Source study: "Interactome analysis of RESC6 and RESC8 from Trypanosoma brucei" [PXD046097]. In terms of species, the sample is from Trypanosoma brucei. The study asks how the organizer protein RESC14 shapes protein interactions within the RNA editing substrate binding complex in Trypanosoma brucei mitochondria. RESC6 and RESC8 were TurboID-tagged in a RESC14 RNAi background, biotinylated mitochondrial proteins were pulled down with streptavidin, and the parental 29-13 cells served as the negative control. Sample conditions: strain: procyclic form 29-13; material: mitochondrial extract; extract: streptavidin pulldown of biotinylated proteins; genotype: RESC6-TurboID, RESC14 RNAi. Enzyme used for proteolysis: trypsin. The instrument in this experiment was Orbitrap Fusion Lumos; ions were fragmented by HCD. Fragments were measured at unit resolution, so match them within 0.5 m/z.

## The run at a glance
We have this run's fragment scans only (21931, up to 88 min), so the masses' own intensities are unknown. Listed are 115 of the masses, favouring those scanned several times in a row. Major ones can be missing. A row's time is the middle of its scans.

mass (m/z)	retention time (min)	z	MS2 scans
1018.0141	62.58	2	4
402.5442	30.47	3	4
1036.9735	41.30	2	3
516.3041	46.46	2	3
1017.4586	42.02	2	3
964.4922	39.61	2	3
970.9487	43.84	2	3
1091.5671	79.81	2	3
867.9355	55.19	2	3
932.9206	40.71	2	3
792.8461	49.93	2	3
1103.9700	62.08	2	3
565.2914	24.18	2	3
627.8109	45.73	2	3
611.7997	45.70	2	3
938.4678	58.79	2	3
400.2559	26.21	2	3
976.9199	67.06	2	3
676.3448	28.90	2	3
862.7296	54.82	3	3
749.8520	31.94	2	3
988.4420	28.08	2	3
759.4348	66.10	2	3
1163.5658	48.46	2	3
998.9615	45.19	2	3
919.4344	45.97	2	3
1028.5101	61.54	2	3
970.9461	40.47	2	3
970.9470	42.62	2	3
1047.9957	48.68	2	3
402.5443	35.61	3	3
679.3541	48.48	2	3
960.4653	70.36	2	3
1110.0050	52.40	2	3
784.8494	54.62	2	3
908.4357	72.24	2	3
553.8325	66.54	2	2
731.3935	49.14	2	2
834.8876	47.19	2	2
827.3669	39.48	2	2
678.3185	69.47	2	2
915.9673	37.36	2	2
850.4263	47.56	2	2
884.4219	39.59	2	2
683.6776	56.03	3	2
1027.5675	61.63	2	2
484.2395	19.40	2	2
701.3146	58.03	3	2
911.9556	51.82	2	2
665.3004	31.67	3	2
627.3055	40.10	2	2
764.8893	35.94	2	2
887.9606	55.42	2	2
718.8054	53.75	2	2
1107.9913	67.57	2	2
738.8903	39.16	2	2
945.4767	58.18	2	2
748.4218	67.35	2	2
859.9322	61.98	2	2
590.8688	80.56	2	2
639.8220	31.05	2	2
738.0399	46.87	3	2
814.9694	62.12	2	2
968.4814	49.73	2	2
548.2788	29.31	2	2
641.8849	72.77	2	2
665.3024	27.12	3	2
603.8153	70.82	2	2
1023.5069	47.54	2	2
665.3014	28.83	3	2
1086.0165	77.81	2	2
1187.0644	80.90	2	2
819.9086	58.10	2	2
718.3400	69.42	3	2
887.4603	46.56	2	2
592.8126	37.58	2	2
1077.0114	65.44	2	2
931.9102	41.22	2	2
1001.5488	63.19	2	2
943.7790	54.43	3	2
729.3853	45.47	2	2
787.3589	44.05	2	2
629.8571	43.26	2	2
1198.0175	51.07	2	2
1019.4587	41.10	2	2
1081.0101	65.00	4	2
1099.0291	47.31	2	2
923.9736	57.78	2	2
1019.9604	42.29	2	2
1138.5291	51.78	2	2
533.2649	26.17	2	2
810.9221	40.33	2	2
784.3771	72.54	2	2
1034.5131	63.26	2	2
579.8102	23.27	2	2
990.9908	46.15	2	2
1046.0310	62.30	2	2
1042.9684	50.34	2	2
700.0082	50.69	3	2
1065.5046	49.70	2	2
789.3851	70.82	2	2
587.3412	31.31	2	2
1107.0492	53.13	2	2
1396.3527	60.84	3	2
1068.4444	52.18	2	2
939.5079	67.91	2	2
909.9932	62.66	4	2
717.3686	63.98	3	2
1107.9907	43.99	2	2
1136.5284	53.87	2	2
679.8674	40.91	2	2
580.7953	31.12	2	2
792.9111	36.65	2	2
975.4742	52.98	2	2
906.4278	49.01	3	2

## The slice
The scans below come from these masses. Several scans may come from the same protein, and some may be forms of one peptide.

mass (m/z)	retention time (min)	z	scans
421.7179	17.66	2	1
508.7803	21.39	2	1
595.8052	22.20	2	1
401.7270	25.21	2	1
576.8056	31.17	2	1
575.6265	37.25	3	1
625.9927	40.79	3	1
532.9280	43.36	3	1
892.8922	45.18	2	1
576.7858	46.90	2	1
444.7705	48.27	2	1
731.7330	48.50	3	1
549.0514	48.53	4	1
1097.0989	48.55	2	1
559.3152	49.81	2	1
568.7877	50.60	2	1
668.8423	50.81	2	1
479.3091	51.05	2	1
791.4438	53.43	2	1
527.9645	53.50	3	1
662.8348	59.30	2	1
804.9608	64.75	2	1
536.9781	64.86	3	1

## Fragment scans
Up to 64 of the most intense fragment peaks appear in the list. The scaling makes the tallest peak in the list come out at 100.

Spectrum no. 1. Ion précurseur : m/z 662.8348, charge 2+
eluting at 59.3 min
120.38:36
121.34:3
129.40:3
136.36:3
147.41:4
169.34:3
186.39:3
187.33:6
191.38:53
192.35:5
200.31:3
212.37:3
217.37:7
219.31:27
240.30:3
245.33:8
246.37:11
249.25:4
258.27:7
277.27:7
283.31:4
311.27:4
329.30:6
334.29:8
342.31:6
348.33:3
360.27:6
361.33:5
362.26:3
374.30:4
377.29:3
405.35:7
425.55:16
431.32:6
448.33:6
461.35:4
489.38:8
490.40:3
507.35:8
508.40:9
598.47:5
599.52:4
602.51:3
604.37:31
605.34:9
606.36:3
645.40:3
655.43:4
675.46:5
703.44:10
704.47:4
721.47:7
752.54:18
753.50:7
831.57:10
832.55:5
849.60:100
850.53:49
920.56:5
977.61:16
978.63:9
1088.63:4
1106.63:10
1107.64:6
Peaks accounted for: 246.37 is y2 | 361.33 is y3 | 508.40 is y4 | 655.43 is y5 | 752.54 is y6 | 849.60 is y7 | 425.55 is y7²⁺ | 920.56 is y8 | 977.61 is y9 | 489.38 is y9²⁺ | 1106.63 is y10 | 219.31 is b2 | 348.33 is b3 | 405.35 is b4 | 831.57 is y7-H2O | 1088.63 is y10-H2O | 191.38 is a2 | 377.29 is a4 | 448.33 is a5 | 120.38 is immonium F | 753.50 is y6 isotope | 850.53 is y7 isotope | 978.63 is y9 isotope | 1107.64 is y10 isotope
Best candidate: AFEGAPPFFDVK
Posterior probability: 99%
Alternatives: none close
From: Uncharacterized protein (Tb07.5F10.840, Q57UM3)

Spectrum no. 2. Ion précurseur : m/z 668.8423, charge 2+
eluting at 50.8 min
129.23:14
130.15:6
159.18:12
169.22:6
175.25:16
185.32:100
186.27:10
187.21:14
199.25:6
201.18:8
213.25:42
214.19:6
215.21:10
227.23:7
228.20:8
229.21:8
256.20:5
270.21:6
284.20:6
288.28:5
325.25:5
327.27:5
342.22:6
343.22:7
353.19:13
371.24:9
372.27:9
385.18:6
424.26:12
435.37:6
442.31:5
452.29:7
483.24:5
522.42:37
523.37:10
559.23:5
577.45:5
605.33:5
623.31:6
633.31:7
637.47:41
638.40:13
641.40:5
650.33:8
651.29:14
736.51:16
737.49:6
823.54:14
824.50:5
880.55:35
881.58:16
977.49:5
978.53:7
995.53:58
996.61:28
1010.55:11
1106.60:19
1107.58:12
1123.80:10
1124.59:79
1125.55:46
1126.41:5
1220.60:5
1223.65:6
Peaks accounted for: 175.25 is y1 | 288.28 is y2 | 435.37 is y3 | 522.42 is y4 | 637.47 is y5 | 736.51 is y6 | 823.54 is y7 | 880.55 is y8 | 995.53 is y9 | 1124.59 is y10 | 1223.65 is y11 | 213.25 is b2 | 342.22 is b3 | 270.21 is y2-H2O | 977.49 is y9-H2O | 978.53 is y9-NH3 | 1106.60 is y10-H2O | 325.25 is b3-NH3 | 185.32 is a2 | 523.37 is y4 isotope | 638.40 is y5 isotope | 737.49 is y6 isotope | 824.50 is y7 isotope | 881.58 is y8 isotope | 996.61 is y9 isotope | 1125.55 is y10 isotope
Best candidate: LVEN[+0.9840]GSVDSFLR
Posterior probability: 90%
Alternatives: none close
From: Uncharacterized protein (Tb07.5F10.840, Q57UM3)

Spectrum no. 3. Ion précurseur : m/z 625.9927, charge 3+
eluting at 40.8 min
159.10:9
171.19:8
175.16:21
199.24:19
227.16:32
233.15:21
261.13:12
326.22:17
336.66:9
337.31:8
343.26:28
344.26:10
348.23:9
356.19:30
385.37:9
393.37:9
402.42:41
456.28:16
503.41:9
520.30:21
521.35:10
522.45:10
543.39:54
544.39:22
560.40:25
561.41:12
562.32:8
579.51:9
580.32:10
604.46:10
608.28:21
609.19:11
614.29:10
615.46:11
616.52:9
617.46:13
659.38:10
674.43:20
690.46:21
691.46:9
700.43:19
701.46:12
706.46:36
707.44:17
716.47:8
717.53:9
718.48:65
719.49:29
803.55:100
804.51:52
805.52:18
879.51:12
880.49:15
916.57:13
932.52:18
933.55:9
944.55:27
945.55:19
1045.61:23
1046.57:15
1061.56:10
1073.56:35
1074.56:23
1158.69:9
Peaks accounted for: 175.16 is y1 | 343.26 is y3 | 456.28 is y4 | 543.39 is y5 | 706.46 is y6 | 803.55 is y7 | 402.42 is y7²⁺ | 932.52 is y8 | 1061.56 is y9 | 1158.69 is y10 | 520.30 is b4 | 617.46 is b5 | 718.48 is b6 | 944.55 is b8 | 1073.56 is b9 | 326.22 is y3-NH3 | 700.43 is b6-H2O | 690.46 is a6 | 521.35 is b4 isotope | 544.39 is y5 isotope | 707.44 is y6 isotope | 719.49 is b6 isotope | 804.51 is y7 isotope | 933.55 is y8 isotope | 945.55 is b8 isotope | 1074.56 is b9 isotope
Best candidate: YRVTPTPEEPYSLPAR
Posterior probability: 99%
Alternatives: none close
From: Uncharacterized protein (Tb07.5F10.840, Q57UM3)

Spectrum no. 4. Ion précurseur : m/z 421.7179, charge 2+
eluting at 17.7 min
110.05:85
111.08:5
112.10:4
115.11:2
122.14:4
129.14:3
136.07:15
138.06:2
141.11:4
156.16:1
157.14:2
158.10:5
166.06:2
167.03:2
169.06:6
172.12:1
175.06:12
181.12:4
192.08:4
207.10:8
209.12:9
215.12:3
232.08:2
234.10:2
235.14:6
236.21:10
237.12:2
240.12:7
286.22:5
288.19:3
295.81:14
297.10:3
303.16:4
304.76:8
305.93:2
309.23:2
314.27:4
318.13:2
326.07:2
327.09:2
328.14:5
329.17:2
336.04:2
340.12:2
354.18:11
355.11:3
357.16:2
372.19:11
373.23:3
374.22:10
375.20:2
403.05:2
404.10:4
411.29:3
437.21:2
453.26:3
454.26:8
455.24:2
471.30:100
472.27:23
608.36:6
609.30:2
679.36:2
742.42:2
Peaks accounted for: 175.06 is y1 | 232.08 is y2 | 303.16 is y3 | 374.22 is y4 | 471.30 is y5 | 236.21 is y5²⁺ | 608.36 is y6 | 304.76 is y6²⁺ | 679.36 is y7 | 235.14 is b2 | 372.19 is b3 | 158.10 is y1-NH3 | 215.12 is y2-NH3 | 286.22 is y3-NH3 | 357.16 is y4-NH3 | 453.26 is y5-H2O | 454.26 is y5-NH3 | 354.18 is b3-H2O | 207.10 is a2 | 110.05 is immonium H | 355.11 is b3-H2O isotope | 373.23 is b3 isotope | 375.20 is y4 isotope | 455.24 is y5-NH3 isotope | 472.27 is y5 isotope | 609.30 is y6 isotope
Best candidate: YAHPAAGR
Posterior probability: 99%
Alternatives: none close
From: Large ribosomal subunit protein uL15/eL18 domain-containing protein (Tb05.6E7.1030, Q57U68)

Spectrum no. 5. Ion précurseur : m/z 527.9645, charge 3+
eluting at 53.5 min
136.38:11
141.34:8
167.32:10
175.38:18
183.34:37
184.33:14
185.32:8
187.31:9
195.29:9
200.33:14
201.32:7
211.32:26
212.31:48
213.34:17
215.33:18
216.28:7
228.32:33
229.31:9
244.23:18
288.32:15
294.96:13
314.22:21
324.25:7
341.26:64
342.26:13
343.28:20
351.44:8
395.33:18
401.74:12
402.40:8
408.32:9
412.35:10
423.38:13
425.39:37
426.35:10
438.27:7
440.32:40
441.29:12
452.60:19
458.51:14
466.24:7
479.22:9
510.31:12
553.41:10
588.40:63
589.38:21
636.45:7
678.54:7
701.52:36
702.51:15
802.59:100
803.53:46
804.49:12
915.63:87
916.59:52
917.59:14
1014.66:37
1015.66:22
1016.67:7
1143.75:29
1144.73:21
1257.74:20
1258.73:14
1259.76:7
Peaks accounted for: 288.32 is y2 | 425.39 is y3 | 588.40 is y4 | 294.96 is y4²⁺ | 701.52 is y5 | 351.44 is y5²⁺ | 802.59 is y6 | 401.74 is y6²⁺ | 915.63 is y7 | 458.51 is y7²⁺ | 1014.66 is y8 | 1143.75 is y9 | 1257.74 is y10 | 452.60 is y11³⁺ | 228.32 is b2 | 408.32 is y3-NH3 | 426.35 is y3 isotope | 589.38 is y4 isotope | 702.51 is y5 isotope | 803.53 is y6 isotope | 916.59 is y7 isotope | 1015.66 is y8 isotope | 1144.73 is y9 isotope | 1258.73 is y10 isotope
Best candidate: INPNEVITLYHLR
Posterior probability: 99%
Alternatives: none close
From: Large ribosomal subunit protein uL15/eL18 domain-containing protein (Tb05.6E7.1030, Q57U68)

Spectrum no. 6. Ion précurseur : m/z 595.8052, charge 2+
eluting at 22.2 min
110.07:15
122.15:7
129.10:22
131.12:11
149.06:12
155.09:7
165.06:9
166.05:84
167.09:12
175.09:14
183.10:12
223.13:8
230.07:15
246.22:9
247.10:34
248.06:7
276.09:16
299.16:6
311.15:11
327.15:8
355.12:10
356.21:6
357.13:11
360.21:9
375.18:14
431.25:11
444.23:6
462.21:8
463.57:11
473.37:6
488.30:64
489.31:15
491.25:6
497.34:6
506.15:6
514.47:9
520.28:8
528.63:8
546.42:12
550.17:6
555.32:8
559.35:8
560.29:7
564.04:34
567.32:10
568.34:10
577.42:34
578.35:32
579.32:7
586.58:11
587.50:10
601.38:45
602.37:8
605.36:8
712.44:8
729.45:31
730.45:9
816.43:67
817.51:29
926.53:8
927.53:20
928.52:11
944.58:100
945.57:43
Peaks accounted for: 175.09 is y1 | 246.22 is y2 | 360.21 is y3 | 431.25 is y4 | 488.30 is y5 | 601.38 is y6 | 729.45 is y7 | 816.43 is y8 | 944.58 is y9 | 546.42 is y10²⁺ | 247.10 is b2 | 375.18 is b3 | 462.21 is b4 | 712.44 is y7-NH3 | 926.53 is y9-H2O | 357.13 is b3-H2O | 444.23 is b4-H2O | 927.53 is y9-NH3 or b9-H2O | 489.31 is y5 isotope | 602.37 is y6 isotope | 730.45 is y7 isotope | 817.51 is y8 isotope
Best candidate: VM[+15.9949]QSQLGANAR
Posterior probability: 99%
Alternatives: none close
From: Uncharacterized protein (Tb07.5F10.840, Q57UM3)

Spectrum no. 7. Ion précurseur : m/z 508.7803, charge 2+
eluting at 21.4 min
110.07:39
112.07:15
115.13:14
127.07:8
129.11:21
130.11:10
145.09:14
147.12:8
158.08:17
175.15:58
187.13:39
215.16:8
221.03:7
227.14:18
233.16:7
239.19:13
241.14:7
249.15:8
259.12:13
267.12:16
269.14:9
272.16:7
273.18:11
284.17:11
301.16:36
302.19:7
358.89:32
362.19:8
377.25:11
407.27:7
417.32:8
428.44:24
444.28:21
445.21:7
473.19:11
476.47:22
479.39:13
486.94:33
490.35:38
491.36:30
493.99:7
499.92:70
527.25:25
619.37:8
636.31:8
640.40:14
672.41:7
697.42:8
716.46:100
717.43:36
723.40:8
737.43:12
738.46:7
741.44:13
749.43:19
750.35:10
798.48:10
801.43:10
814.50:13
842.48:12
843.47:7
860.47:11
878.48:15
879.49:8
Peaks accounted for: 175.15 is y1 | 377.25 is y3 | 490.35 is y4 | 619.37 is y5 | 716.46 is y6 | 358.89 is y6²⁺ | 145.09 is b2 | 301.16 is b3 | 527.25 is b5 | 640.40 is b6 | 741.44 is b7 | 842.48 is b8 | 158.08 is y1-NH3 | 259.12 is y2-NH3 | 127.07 is b2-H2O | 284.17 is b3-NH3 | 723.40 is b7-H2O | 273.18 is a3 | 814.50 is a8 | 499.92 is prec-H2O²⁺ | 717.43 is y6 isotope | 843.47 is b8 isotope
Best candidate: GSRPEITTR
Posterior probability: 99%
Alternatives: none close
From: Ribosomal protein S19, putative (Tb04.29M18.160, Q583K7)

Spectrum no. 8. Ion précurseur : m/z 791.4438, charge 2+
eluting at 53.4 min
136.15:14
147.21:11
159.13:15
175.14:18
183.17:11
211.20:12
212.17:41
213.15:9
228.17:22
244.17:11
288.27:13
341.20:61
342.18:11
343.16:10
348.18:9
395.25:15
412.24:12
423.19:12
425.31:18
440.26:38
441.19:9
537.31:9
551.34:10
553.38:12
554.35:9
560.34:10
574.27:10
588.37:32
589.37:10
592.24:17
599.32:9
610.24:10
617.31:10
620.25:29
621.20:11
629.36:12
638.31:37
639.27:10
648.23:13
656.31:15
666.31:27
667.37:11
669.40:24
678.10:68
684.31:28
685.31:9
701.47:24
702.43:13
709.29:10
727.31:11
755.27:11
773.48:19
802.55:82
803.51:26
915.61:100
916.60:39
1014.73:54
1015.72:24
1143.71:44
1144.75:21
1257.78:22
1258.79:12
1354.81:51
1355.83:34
Same neutral mass as scan 5, at another charge and at about the same time. Recurring here: scan 5's y3, y4, y5, y6, y7, y8, y9 and y10.
Peaks accounted for: 175.14 is y1 | 288.27 is y2 | 425.31 is y3 | 588.37 is y4 | 701.47 is y5 | 802.55 is y6 | 915.61 is y7 | 1014.73 is y8 | 1143.71 is y9 | 1257.78 is y10 | 629.36 is y10²⁺ | 1354.81 is y11 | 678.10 is y11²⁺ | 228.17 is b2 | 211.20 is b2-NH3 | 551.34 is b5-NH3 | 136.15 is immonium Y | 589.37 is y4 isotope | 702.43 is y5 isotope | 803.51 is y6 isotope | 916.60 is y7 isotope | 1015.72 is y8 isotope | 1144.75 is y9 isotope | 1258.79 is y10 isotope | 1355.83 is y11 isotope
Best candidate: INPNEVITLYHLR
Posterior probability: 99%
Alternatives: none close
From: Large ribosomal subunit protein uL15/eL18 domain-containing protein (Tb05.6E7.1030, Q57U68)

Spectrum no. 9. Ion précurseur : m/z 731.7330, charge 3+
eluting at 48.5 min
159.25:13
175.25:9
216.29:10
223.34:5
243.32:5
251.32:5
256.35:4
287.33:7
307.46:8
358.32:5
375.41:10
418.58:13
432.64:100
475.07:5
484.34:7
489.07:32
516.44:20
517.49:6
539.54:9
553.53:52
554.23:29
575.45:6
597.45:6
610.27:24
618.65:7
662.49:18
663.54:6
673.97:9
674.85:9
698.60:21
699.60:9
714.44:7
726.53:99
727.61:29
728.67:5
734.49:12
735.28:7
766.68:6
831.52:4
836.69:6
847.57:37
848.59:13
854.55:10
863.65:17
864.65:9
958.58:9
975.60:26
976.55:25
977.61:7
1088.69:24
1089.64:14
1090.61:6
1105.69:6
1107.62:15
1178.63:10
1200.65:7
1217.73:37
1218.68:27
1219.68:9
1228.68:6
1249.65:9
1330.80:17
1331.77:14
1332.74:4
Peaks accounted for: 175.25 is y1 | 375.41 is y3 | 575.45 is y5 | 662.49 is y6 | 847.57 is y8 | 975.60 is y9 | 1088.69 is y10 | 1217.73 is y11 | 1330.80 is y12 | 734.49 is y13²⁺ | 256.35 is b2 | 516.44 is b4 | 307.46 is b5²⁺ | 726.53 is b6 | 863.65 is b7 | 432.64 is b7²⁺ | 489.07 is b8²⁺ | 1105.69 is b9 | 553.53 is b9²⁺ | 610.27 is b10²⁺ | 766.68 is b13²⁺ | 358.32 is y3-NH3 | 836.69 is b15-H2O²⁺ | 673.97 is b11²⁺ or b18³⁺ | 958.58 is y9-NH3 or b8-H2O | 517.49 is b4 isotope | 663.54 is y6 isotope | 727.61 is b6 isotope | 848.59 is y8 isotope | 864.65 is b7 isotope | 1089.64 is y10 isotope | 1218.68 is y11 isotope | 1331.77 is y12 isotope
Best candidate: RVPYPIHIELQNASAESIR
Posterior probability: 99%
Alternatives: none close
From: Large ribosomal subunit protein uL15/eL18 domain-containing protein (Tb05.6E7.1030, Q57U68)

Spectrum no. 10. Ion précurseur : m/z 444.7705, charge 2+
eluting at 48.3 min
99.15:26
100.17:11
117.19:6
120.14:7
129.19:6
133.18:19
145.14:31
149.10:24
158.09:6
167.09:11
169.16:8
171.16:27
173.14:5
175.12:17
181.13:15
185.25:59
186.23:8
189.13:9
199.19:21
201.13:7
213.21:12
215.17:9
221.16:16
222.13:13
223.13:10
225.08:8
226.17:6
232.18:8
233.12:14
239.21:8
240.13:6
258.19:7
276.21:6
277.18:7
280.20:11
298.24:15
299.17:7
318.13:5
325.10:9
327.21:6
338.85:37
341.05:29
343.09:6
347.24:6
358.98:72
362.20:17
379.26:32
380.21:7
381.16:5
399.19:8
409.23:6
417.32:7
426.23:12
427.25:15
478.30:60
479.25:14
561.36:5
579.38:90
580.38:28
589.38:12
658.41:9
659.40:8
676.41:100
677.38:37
Peaks accounted for: 175.12 is y1 | 232.18 is y2 | 379.26 is y3 | 478.30 is y4 | 579.38 is y5 | 676.41 is y6 | 338.85 is y6²⁺ | 213.21 is b2 | 158.09 is y1-NH3 | 215.17 is y2-NH3 | 362.20 is y3-NH3 | 561.36 is y5-H2O | 658.41 is y6-H2O | 185.25 is a2 | 120.14 is immonium F | 380.21 is y3 isotope | 479.25 is y4 isotope | 580.38 is y5 isotope | 677.38 is y6 isotope
Best candidate: VLPTVFGR
Posterior probability: 99%
Alternatives: none close
From: Uncharacterized protein (Tb07.5F10.840, Q57UM3)

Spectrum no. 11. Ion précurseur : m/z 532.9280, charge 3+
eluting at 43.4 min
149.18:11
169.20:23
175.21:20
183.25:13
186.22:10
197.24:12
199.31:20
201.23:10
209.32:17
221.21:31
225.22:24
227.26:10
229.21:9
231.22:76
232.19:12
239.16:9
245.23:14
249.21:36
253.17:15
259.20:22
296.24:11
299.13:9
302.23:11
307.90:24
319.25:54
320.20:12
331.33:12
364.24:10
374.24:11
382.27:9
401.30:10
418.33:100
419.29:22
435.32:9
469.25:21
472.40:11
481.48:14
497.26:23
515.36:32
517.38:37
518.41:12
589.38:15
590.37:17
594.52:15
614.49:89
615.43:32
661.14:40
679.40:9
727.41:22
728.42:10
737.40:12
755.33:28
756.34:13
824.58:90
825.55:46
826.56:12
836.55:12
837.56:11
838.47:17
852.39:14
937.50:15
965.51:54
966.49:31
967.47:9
Peaks accounted for: 175.21 is y1 | 319.25 is y3 | 418.33 is y4 | 517.38 is y5 | 614.49 is y6 | 307.90 is y6²⁺ | 824.58 is y8 | 481.48 is y9²⁺ | 661.14 is y12²⁺ | 590.37 is b10²⁺ | 245.23 is y2-NH3 | 302.23 is y3-NH3 | 401.30 is y4-NH3 | 374.24 is b3-H2O | 755.33 is b6-H2O | 852.39 is b7-H2O | 965.51 is b8-H2O | 249.21 is a2 | 259.20 is b2-H2O or y5²⁺ | 364.24 is a3 or y7²⁺ | 419.29 is y4 isotope | 518.41 is y5 isotope | 615.43 is y6 isotope | 756.34 is b6-H2O isotope | 825.55 is y8 isotope | 966.49 is b8-H2O isotope
Best candidate: EFDEDHPLPVVGSR
Posterior probability: 99%
Alternatives: none close
From: Large ribosomal subunit protein uL15/eL18 domain-containing protein (Tb05.6E7.1030, Q57U68)

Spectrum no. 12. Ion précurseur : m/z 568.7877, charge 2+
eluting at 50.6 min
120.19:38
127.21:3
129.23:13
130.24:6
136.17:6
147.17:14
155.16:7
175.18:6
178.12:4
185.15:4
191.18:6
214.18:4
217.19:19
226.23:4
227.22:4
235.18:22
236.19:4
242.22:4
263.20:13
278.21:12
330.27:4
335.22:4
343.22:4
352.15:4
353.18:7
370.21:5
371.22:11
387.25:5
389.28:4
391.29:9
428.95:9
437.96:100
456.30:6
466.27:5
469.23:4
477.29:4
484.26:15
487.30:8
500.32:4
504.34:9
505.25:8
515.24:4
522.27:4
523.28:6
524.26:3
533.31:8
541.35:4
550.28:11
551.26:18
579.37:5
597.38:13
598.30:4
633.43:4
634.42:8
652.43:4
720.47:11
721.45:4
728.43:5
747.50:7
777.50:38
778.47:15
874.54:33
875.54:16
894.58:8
Peaks accounted for: 147.17 is y1 | 278.21 is y2 | 391.29 is y3 | 504.34 is y4 | 720.47 is y6 | 777.50 is y7 | 874.54 is y8 | 437.96 is y8²⁺ | 263.20 is b2 | 129.23 is y1-H2O | 428.95 is y8-H2O²⁺ | 728.43 is b7-H2O | 235.18 is a2 | 721.45 is y6 isotope | 778.47 is y7 isotope | 875.54 is y8 isotope
Best candidate: FDPGSELLMK
Posterior probability: 99%
Alternatives: none close
From: Uncharacterized protein (Tb07.5F10.840, Q57UM3)

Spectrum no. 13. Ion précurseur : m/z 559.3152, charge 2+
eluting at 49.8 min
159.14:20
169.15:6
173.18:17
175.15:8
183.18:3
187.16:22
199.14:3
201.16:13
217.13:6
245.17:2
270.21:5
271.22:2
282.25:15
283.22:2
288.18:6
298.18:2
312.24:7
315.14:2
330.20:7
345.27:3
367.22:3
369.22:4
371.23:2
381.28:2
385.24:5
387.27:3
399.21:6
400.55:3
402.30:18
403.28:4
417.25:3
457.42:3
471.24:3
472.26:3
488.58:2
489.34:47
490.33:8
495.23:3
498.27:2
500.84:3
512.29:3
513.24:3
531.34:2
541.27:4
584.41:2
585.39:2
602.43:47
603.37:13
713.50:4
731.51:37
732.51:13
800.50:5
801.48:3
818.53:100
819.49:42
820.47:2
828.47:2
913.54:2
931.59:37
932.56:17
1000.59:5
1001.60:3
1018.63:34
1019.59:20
Peaks accounted for: 175.15 is y1 | 288.18 is y2 | 345.27 is y3 | 402.30 is y4 | 489.34 is y5 | 245.17 is y5²⁺ | 602.43 is y6 | 731.51 is y7 | 818.53 is y8 | 931.59 is y9 | 1018.63 is y10 | 187.16 is b2 | 387.27 is b4 | 270.21 is y2-H2O | 385.24 is y4-NH3 | 471.24 is y5-H2O | 472.26 is y5-NH3 | 584.41 is y6-H2O | 585.39 is y6-NH3 | 713.50 is y7-H2O | 800.50 is y8-H2O | 913.54 is y9-H2O | 1000.59 is y10-H2O | 169.15 is b2-H2O | 282.25 is b3-H2O | 369.22 is b4-H2O | 498.27 is b5-H2O | 159.14 is a2 | 403.28 is y4 isotope | 490.33 is y5 isotope | 603.37 is y6 isotope | 732.51 is y7 isotope | 819.49 is y8 isotope | 932.56 is y9 isotope | 1019.59 is y10 isotope
Best candidate: VSLSELSGGLR
Posterior probability: 99%
Alternatives: none close
From: Uncharacterized protein (Tb07.5F10.840, Q57UM3)

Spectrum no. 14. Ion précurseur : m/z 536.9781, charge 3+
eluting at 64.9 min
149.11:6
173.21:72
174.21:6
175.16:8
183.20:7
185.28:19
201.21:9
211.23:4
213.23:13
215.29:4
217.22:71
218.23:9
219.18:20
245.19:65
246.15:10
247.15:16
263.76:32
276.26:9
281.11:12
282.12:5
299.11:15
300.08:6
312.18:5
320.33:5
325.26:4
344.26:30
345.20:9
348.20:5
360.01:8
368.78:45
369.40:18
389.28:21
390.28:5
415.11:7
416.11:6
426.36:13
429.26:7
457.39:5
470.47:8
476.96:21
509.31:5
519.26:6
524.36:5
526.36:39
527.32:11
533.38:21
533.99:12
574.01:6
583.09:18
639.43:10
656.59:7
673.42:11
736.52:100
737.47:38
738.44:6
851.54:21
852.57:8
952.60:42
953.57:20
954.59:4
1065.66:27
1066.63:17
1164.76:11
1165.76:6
Peaks accounted for: 175.16 is y1 | 276.26 is y2 | 389.28 is y3 | 526.36 is y4 | 263.76 is y4²⁺ | 639.43 is y5 | 320.33 is y5²⁺ | 736.52 is y6 | 368.78 is y6²⁺ | 851.54 is y7 | 426.36 is y7²⁺ | 952.60 is y8 | 1065.66 is y9 | 1164.76 is y10 | 583.09 is y10²⁺ | 656.59 is y11²⁺ | 201.21 is b2 | 509.31 is y4-NH3 | 524.36 is y9-H2O²⁺ | 574.01 is y10-H2O²⁺ | 183.20 is b2-H2O | 173.21 is a2 | 476.96 is y8²⁺ or b9-H2O²⁺ | 533.38 is y9²⁺ or b10-H2O²⁺ | 390.28 is y3 isotope | 527.32 is y4 isotope | 737.47 is y6 isotope | 852.57 is y7 isotope | 953.57 is y8 isotope | 1066.63 is y9 isotope | 1165.76 is y10 isotope
Best candidate: SIPFVLTDPLHITR
Posterior probability: 99%
Alternatives: none close
From: Uncharacterized protein (Tb07.5F10.840, Q57UM3)

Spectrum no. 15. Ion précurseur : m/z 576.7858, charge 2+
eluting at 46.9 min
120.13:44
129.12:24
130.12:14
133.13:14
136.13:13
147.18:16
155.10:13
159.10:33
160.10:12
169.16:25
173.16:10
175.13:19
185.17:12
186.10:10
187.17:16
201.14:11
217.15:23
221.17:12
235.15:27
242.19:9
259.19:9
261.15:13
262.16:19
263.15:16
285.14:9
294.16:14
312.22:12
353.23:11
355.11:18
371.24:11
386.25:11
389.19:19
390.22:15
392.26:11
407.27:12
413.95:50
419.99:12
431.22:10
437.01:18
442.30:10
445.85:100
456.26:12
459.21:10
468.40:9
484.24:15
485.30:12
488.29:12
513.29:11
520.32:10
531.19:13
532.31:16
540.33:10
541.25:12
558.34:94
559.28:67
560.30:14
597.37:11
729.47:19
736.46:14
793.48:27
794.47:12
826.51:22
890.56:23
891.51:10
Relative to scan 12, this peptide measures about 16.00 Da heavier. The peaks in common include that scan's y1. Shifted by that mass: scan 12's y2 to 294.16, y3 to 407.27, y4 to 520.32, y6 to 736.46, y7 to 793.48.
Peaks accounted for: 147.18 is y1 | 294.16 is y2 | 407.27 is y3 | 520.32 is y4 | 736.46 is y6 | 793.48 is y7 | 890.56 is y8 | 445.85 is y8²⁺ | 129.12 is y1-H2O | 235.15 is a2 | 389.19 is a4 or y3-H2O | 794.47 is y7 isotope | 891.51 is y8 isotope
Best candidate: FDPGSELLM[+15.9949]K
Posterior probability: 99%
Alternatives: none close
From: Uncharacterized protein (Tb07.5F10.840, Q57UM3)

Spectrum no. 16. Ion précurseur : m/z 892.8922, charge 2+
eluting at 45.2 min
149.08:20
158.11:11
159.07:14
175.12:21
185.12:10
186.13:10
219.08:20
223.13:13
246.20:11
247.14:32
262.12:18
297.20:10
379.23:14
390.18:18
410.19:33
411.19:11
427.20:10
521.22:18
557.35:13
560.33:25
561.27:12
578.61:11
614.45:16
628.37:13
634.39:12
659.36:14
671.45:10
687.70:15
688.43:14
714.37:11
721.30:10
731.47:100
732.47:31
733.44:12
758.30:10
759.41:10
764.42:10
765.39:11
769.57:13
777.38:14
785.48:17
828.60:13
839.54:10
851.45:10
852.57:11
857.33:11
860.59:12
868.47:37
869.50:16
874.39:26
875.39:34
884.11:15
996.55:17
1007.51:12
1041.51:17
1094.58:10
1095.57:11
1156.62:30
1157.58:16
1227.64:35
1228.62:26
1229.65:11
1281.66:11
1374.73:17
Peaks accounted for: 175.12 is y1 | 262.12 is y2 | 390.18 is y3 | 521.22 is y4 | 634.39 is y5 | 731.47 is y6 | 868.47 is y7 | 996.55 is y8 | 1156.62 is y9 | 1227.64 is y10 | 614.45 is y10²⁺ | 1374.73 is y11 | 769.57 is y12²⁺ | 247.14 is b2 | 410.19 is b3 | 557.35 is b4 | 628.37 is b5 | 158.11 is y1-NH3 | 714.37 is y6-NH3 | 851.45 is y7-NH3 | 219.08 is a2 | 411.19 is b3 isotope | 732.47 is y6 isotope | 869.50 is y7 isotope | 1157.58 is y9 isotope | 1228.62 is y10 isotope
Best candidate: DMYFAC[+57.0215]QHPLMQSR via the M+1 peak
Posterior probability: 99%
Alternatives: none close
From: Uncharacterized protein (Tb07.5F10.840, Q57UM3)

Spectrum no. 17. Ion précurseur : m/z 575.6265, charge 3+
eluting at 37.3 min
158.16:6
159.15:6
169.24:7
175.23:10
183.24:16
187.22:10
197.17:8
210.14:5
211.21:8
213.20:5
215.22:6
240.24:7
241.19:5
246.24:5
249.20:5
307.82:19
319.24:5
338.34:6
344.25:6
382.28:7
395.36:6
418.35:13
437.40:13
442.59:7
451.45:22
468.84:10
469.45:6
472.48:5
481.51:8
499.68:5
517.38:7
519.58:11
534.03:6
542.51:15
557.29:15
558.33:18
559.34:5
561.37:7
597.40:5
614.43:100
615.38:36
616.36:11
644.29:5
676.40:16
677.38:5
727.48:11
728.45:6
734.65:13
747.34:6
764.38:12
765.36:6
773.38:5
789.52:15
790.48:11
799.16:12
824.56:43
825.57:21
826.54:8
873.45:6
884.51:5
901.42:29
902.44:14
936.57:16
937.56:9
Against scan 11, this peptide measures about 128.10 Da heavier. Recurring here: that scan's y1, y3, y4, y5, y6, y6²⁺, y8 and y9²⁺.
Peaks accounted for: 175.23 is y1 | 319.24 is y3 | 418.35 is y4 | 517.38 is y5 | 614.43 is y6 | 307.82 is y6²⁺ | 727.48 is y7 | 824.56 is y8 | 481.51 is y9²⁺ | 734.65 is y13²⁺ | 799.16 is y14²⁺ | 764.38 is b6 | 901.42 is b7 | 451.45 is b7²⁺ | 499.68 is b8²⁺ | 158.16 is y1-NH3 | 597.40 is y6-NH3 | 240.24 is b2-H2O | 747.34 is b6-NH3 | 615.38 is y6 isotope | 728.45 is y7 isotope | 765.36 is b6 isotope | 825.57 is y8 isotope | 902.44 is b7 isotope
Best candidate: KEFDEDHPLPVVGSR
Posterior probability: 99%
Alternatives: none close
From: Large ribosomal subunit protein uL15/eL18 domain-containing protein (Tb05.6E7.1030, Q57U68)

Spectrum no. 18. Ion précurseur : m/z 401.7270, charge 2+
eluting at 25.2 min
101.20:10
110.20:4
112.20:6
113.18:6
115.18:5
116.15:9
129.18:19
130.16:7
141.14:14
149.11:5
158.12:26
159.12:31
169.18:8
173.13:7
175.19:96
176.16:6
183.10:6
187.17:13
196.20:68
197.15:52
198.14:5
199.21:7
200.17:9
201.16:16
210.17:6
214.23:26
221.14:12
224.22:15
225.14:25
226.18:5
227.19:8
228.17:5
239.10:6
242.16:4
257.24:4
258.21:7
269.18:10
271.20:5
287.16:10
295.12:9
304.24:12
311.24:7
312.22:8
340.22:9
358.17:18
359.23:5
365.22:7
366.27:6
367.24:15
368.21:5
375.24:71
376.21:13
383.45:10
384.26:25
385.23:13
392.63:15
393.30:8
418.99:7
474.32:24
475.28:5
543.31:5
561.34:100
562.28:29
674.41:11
Peaks accounted for: 175.19 is y1 | 304.24 is y2 | 375.24 is y3 | 474.32 is y4 | 561.34 is y5 | 674.41 is y6 | 242.16 is b2 | 158.12 is y1-NH3 | 287.16 is y2-NH3 | 358.17 is y3-NH3 | 543.31 is y5-H2O | 224.22 is b2-H2O | 225.14 is b2-NH3 | 311.24 is b3-H2O | 312.22 is b3-NH3 | 101.20 is a1 | 214.23 is a2 | 392.63 is prec-H2O²⁺ | 359.23 is y3-NH3 isotope | 376.21 is y3 isotope | 475.28 is y4 isotope | 562.28 is y5 isotope
Best candidate: QLSVAER
Posterior probability: 99%
Alternatives: none close
From: Uncharacterized protein (Tb07.5F10.840, Q57UM3)

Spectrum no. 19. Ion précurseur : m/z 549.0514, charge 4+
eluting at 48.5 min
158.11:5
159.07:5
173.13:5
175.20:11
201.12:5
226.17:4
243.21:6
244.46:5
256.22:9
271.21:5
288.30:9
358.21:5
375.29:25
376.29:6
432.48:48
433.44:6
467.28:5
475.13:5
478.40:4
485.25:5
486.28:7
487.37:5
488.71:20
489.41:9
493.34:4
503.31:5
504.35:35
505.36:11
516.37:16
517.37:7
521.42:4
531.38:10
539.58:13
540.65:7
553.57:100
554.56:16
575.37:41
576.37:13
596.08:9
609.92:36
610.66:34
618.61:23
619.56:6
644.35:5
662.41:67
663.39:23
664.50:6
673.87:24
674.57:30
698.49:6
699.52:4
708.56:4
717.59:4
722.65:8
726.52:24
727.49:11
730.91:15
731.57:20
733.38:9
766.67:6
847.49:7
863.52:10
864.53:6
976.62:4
The same neutral mass as scan 9, at another charge and at about the same time. The peaks in common include scan 9's b7²⁺, b9²⁺, b13²⁺, y1, y3, y5, y6 and y8.
Peaks accounted for: 175.20 is y1 | 288.30 is y2 | 375.29 is y3 | 504.35 is y4 | 575.37 is y5 | 662.41 is y6 | 733.38 is y7 | 847.49 is y8 | 256.22 is b2 | 516.37 is b4 | 726.52 is b6 | 863.52 is b7 | 432.48 is b7²⁺ | 976.62 is b8 | 553.57 is b9²⁺ | 730.91 is b12²⁺ | 766.67 is b13²⁺ | 158.11 is y1-NH3 | 271.21 is y2-NH3 | 486.28 is y4-H2O | 644.35 is y6-H2O | 708.56 is b6-H2O | 698.49 is a6 | 488.71 is y9²⁺ or b8²⁺ | 376.29 is y3 isotope | 505.36 is y4 isotope | 517.37 is b4 isotope | 576.37 is y5 isotope | 663.39 is y6 isotope | 727.49 is b6 isotope | 864.53 is b7 isotope
Best candidate: RVPYPIHIELQNASAESIR
Posterior probability: 99%
Alternatives: none close
From: Large ribosomal subunit protein uL15/eL18 domain-containing protein (Tb05.6E7.1030, Q57U68)

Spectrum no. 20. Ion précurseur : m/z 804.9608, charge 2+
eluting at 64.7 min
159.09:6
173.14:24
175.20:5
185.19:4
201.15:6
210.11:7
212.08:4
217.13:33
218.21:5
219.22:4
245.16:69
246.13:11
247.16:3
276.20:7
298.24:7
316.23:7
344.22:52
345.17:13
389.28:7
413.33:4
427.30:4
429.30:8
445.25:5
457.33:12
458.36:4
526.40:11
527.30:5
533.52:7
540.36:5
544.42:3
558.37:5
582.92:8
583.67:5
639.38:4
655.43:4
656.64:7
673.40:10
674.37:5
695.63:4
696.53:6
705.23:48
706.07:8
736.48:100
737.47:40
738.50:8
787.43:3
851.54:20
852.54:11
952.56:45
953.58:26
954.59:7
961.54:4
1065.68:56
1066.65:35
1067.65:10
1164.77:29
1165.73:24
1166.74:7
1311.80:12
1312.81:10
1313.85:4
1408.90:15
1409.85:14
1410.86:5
Same neutral mass as scan 14, in a different charge state and at about the same time. Shared peaks include that scan's y3, y6, y7, y8, y9, y10, y10²⁺ and y11²⁺.
Peaks accounted for: 175.20 is y1 | 276.20 is y2 | 389.28 is y3 | 736.48 is y6 | 851.54 is y7 | 952.56 is y8 | 1065.68 is y9 | 533.52 is y9²⁺ | 1164.77 is y10 | 582.92 is y10²⁺ | 1311.80 is y11 | 656.64 is y11²⁺ | 1408.90 is y12 | 705.23 is y12²⁺ | 201.15 is b2 | 298.24 is b3 | 445.25 is b4 | 544.42 is b5 | 427.30 is b4-H2O | 173.14 is a2 | 526.40 is y4 or b5-H2O | 737.47 is y6 isotope | 852.54 is y7 isotope | 953.58 is y8 isotope | 1066.65 is y9 isotope | 1165.73 is y10 isotope | 1312.81 is y11 isotope | 1409.85 is y12 isotope
Best candidate: SIPFVLTDPLHITR
Posterior probability: 99%
Alternatives: none close
From: Uncharacterized protein (Tb07.5F10.840, Q57UM3)

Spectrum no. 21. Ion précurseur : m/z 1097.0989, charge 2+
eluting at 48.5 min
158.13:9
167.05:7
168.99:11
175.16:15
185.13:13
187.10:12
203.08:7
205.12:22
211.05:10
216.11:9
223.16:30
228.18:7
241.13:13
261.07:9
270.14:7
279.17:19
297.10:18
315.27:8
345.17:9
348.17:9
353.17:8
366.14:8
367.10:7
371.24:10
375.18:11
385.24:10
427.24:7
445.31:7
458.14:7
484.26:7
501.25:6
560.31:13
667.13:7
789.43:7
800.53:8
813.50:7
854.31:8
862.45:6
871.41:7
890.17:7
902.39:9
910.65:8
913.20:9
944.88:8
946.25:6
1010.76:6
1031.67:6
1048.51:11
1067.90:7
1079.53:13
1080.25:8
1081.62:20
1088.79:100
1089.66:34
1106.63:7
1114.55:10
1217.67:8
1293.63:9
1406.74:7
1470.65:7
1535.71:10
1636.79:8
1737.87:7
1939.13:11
The same neutral mass as scan 9, at another charge and at about the same time. The peaks in common include scan 9's y1, y3 and y11.
Peaks accounted for: 175.16 is y1 | 375.18 is y3 | 1217.67 is y11 | 353.17 is b3 | 158.13 is y1-NH3 | 270.14 is y2-H2O | 228.18 is a2
Best candidate: RVPYPIHIELQNASAESIR
Posterior probability: 60%
Alternatives: QALTSTVVARC[+57.0215]TATTASVSLR, probability 10%
The evidence is split between these peptides.
From: Large ribosomal subunit protein uL15/eL18 domain-containing protein (Tb05.6E7.1030, Q57U68), if the peptide is right

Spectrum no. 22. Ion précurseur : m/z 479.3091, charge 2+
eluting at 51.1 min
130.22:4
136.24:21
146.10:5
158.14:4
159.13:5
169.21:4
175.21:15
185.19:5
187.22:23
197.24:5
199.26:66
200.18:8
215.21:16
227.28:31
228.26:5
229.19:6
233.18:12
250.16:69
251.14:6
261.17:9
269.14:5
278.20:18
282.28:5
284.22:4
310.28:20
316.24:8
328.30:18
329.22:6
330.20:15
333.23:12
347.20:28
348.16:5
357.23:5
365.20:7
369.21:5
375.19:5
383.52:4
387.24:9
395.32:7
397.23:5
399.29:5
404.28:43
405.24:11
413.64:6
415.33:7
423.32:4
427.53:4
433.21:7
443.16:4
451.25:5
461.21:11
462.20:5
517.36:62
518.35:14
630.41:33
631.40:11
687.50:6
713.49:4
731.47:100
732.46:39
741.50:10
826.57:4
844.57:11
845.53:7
Peaks accounted for: 175.21 is y1 | 333.23 is y3 | 404.28 is y4 | 517.36 is y5 | 630.41 is y6 | 731.47 is y7 | 844.57 is y8 | 227.28 is b2 | 328.30 is b3 | 158.14 is y1-NH3 | 229.19 is y2-NH3 | 387.24 is y4-NH3 | 250.16 is y5-H2O²⁺ | 713.49 is y7-H2O | 826.57 is y8-H2O | 310.28 is b3-H2O | 423.32 is b4-H2O | 199.26 is a2 | 405.24 is y4 isotope | 518.35 is y5 isotope | 631.40 is y6 isotope | 732.46 is y7 isotope | 845.53 is y8 isotope
Best candidate: LLTLLASAR
Posterior probability: 99%
Alternatives: none close
From: Uncharacterized protein (Tb07.5F10.840, Q57UM3)

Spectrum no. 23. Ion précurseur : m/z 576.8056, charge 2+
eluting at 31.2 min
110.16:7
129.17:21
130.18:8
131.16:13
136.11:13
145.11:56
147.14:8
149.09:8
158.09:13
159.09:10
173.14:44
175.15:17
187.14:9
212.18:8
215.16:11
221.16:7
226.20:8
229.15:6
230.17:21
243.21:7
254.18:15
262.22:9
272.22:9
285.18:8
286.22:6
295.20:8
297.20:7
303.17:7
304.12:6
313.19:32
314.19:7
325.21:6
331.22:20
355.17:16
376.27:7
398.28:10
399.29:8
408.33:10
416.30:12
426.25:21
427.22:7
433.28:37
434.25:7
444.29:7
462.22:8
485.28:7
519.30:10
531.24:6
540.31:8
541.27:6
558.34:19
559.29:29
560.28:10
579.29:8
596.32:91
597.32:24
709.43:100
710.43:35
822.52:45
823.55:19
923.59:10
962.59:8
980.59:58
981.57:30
Peaks accounted for: 175.15 is y1 | 376.27 is y3 | 433.28 is y4 | 596.32 is y5 | 709.43 is y6 | 355.17 is y6²⁺ | 822.52 is y7 | 923.59 is y8 | 462.22 is y8²⁺ | 980.59 is y9 | 173.14 is b2 | 230.17 is b3 | 331.22 is b4 | 444.29 is b5 | 158.09 is y1-NH3 | 272.22 is y2-NH3 | 579.29 is y5-NH3 | 962.59 is y9-H2O | 212.18 is b3-H2O | 313.19 is b4-H2O | 426.25 is b5-H2O | 540.31 is b6-NH3 | 145.11 is a2 | 303.17 is a4 | 416.30 is a5 or y4-NH3 | 136.11 is immonium Y | 427.22 is b5-H2O isotope | 434.25 is y4 isotope | 597.32 is y5 isotope | 710.43 is y6 isotope | 823.55 is y7 isotope | 981.57 is y9 isotope
Best candidate: TAGTIIYGSNR
Posterior probability: 99%
Alternatives: none close
From: Uncharacterized protein (Tb07.5F10.840, Q57UM3)

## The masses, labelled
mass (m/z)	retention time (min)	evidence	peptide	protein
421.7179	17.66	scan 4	YAHPAAGR	Large ribosomal subunit protein uL15/eL18 domain-containing protein (Q57U68)
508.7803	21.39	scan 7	GSRPEITTR	Tb04.29M18.160
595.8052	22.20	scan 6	VM[+15.9949]QSQLGANAR	Tb07.5F10.840
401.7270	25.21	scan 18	QLSVAER	Tb07.5F10.840
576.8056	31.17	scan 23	TAGTIIYGSNR	Tb07.5F10.840
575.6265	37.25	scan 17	KEFDEDHPLPVVGSR	Large ribosomal subunit protein uL15/eL18 domain-containing protein (Q57U68)
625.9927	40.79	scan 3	YRVTPTPEEPYSLPAR	Tb07.5F10.840
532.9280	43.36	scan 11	EFDEDHPLPVVGSR	Large ribosomal subunit protein uL15/eL18 domain-containing protein (Q57U68)
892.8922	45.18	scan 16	DMYFAC[+57.0215]QHPLMQSR via the M+1 peak	Tb07.5F10.840
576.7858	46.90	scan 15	FDPGSELLM[+15.9949]K	Tb07.5F10.840
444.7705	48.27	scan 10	VLPTVFGR	Tb07.5F10.840
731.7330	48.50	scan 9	RVPYPIHIELQNASAESIR	Large ribosomal subunit protein uL15/eL18 domain-containing protein (Q57U68)
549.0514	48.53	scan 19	RVPYPIHIELQNASAESIR	Large ribosomal subunit protein uL15/eL18 domain-containing protein (Q57U68)
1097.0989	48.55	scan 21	RVPYPIHIELQNASAESIR (uncertain)	Large ribosomal subunit protein uL15/eL18 domain-containing protein (Q57U68), if the peptide is right
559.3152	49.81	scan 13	VSLSELSGGLR	Tb07.5F10.840
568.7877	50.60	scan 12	FDPGSELLMK	Tb07.5F10.840
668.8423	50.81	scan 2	LVEN[+0.9840]GSVDSFLR	Tb07.5F10.840
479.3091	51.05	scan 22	LLTLLASAR	Tb07.5F10.840
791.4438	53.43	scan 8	INPNEVITLYHLR	Large ribosomal subunit protein uL15/eL18 domain-containing protein (Q57U68)
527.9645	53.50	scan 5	INPNEVITLYHLR	Large ribosomal subunit protein uL15/eL18 domain-containing protein (Q57U68)
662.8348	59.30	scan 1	AFEGAPPFFDVK	Tb07.5F10.840
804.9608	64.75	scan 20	SIPFVLTDPLHITR	Tb07.5F10.840
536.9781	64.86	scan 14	SIPFVLTDPLHITR	Tb07.5F10.840

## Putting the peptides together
- Scans 1, 2, 3, 6, 10, 12, 13, 14, 15, 16, 18, 20, 22 and 23: 12 peptides of Uncharacterized protein (Tb07.5F10.840, Q57UM3). These scans cover residues 120-135, 210-219, 433-444, 462-480, 611-624, 674-685, 902-912, 1096-1106, 1147-1160, 1217-1225 and 1412-1418 of its 1452 residues.
- Scans 4, 5, 8, 9, 11, 17 and 19: 5 peptides of Large ribosomal subunit protein uL15/eL18 domain-containing protein (Tb05.6E7.1030, Q57U68). These scans cover residues 55-69, 189-201, 225-243 and 308-315 of its 374 residues. Scan 21 may belong here too.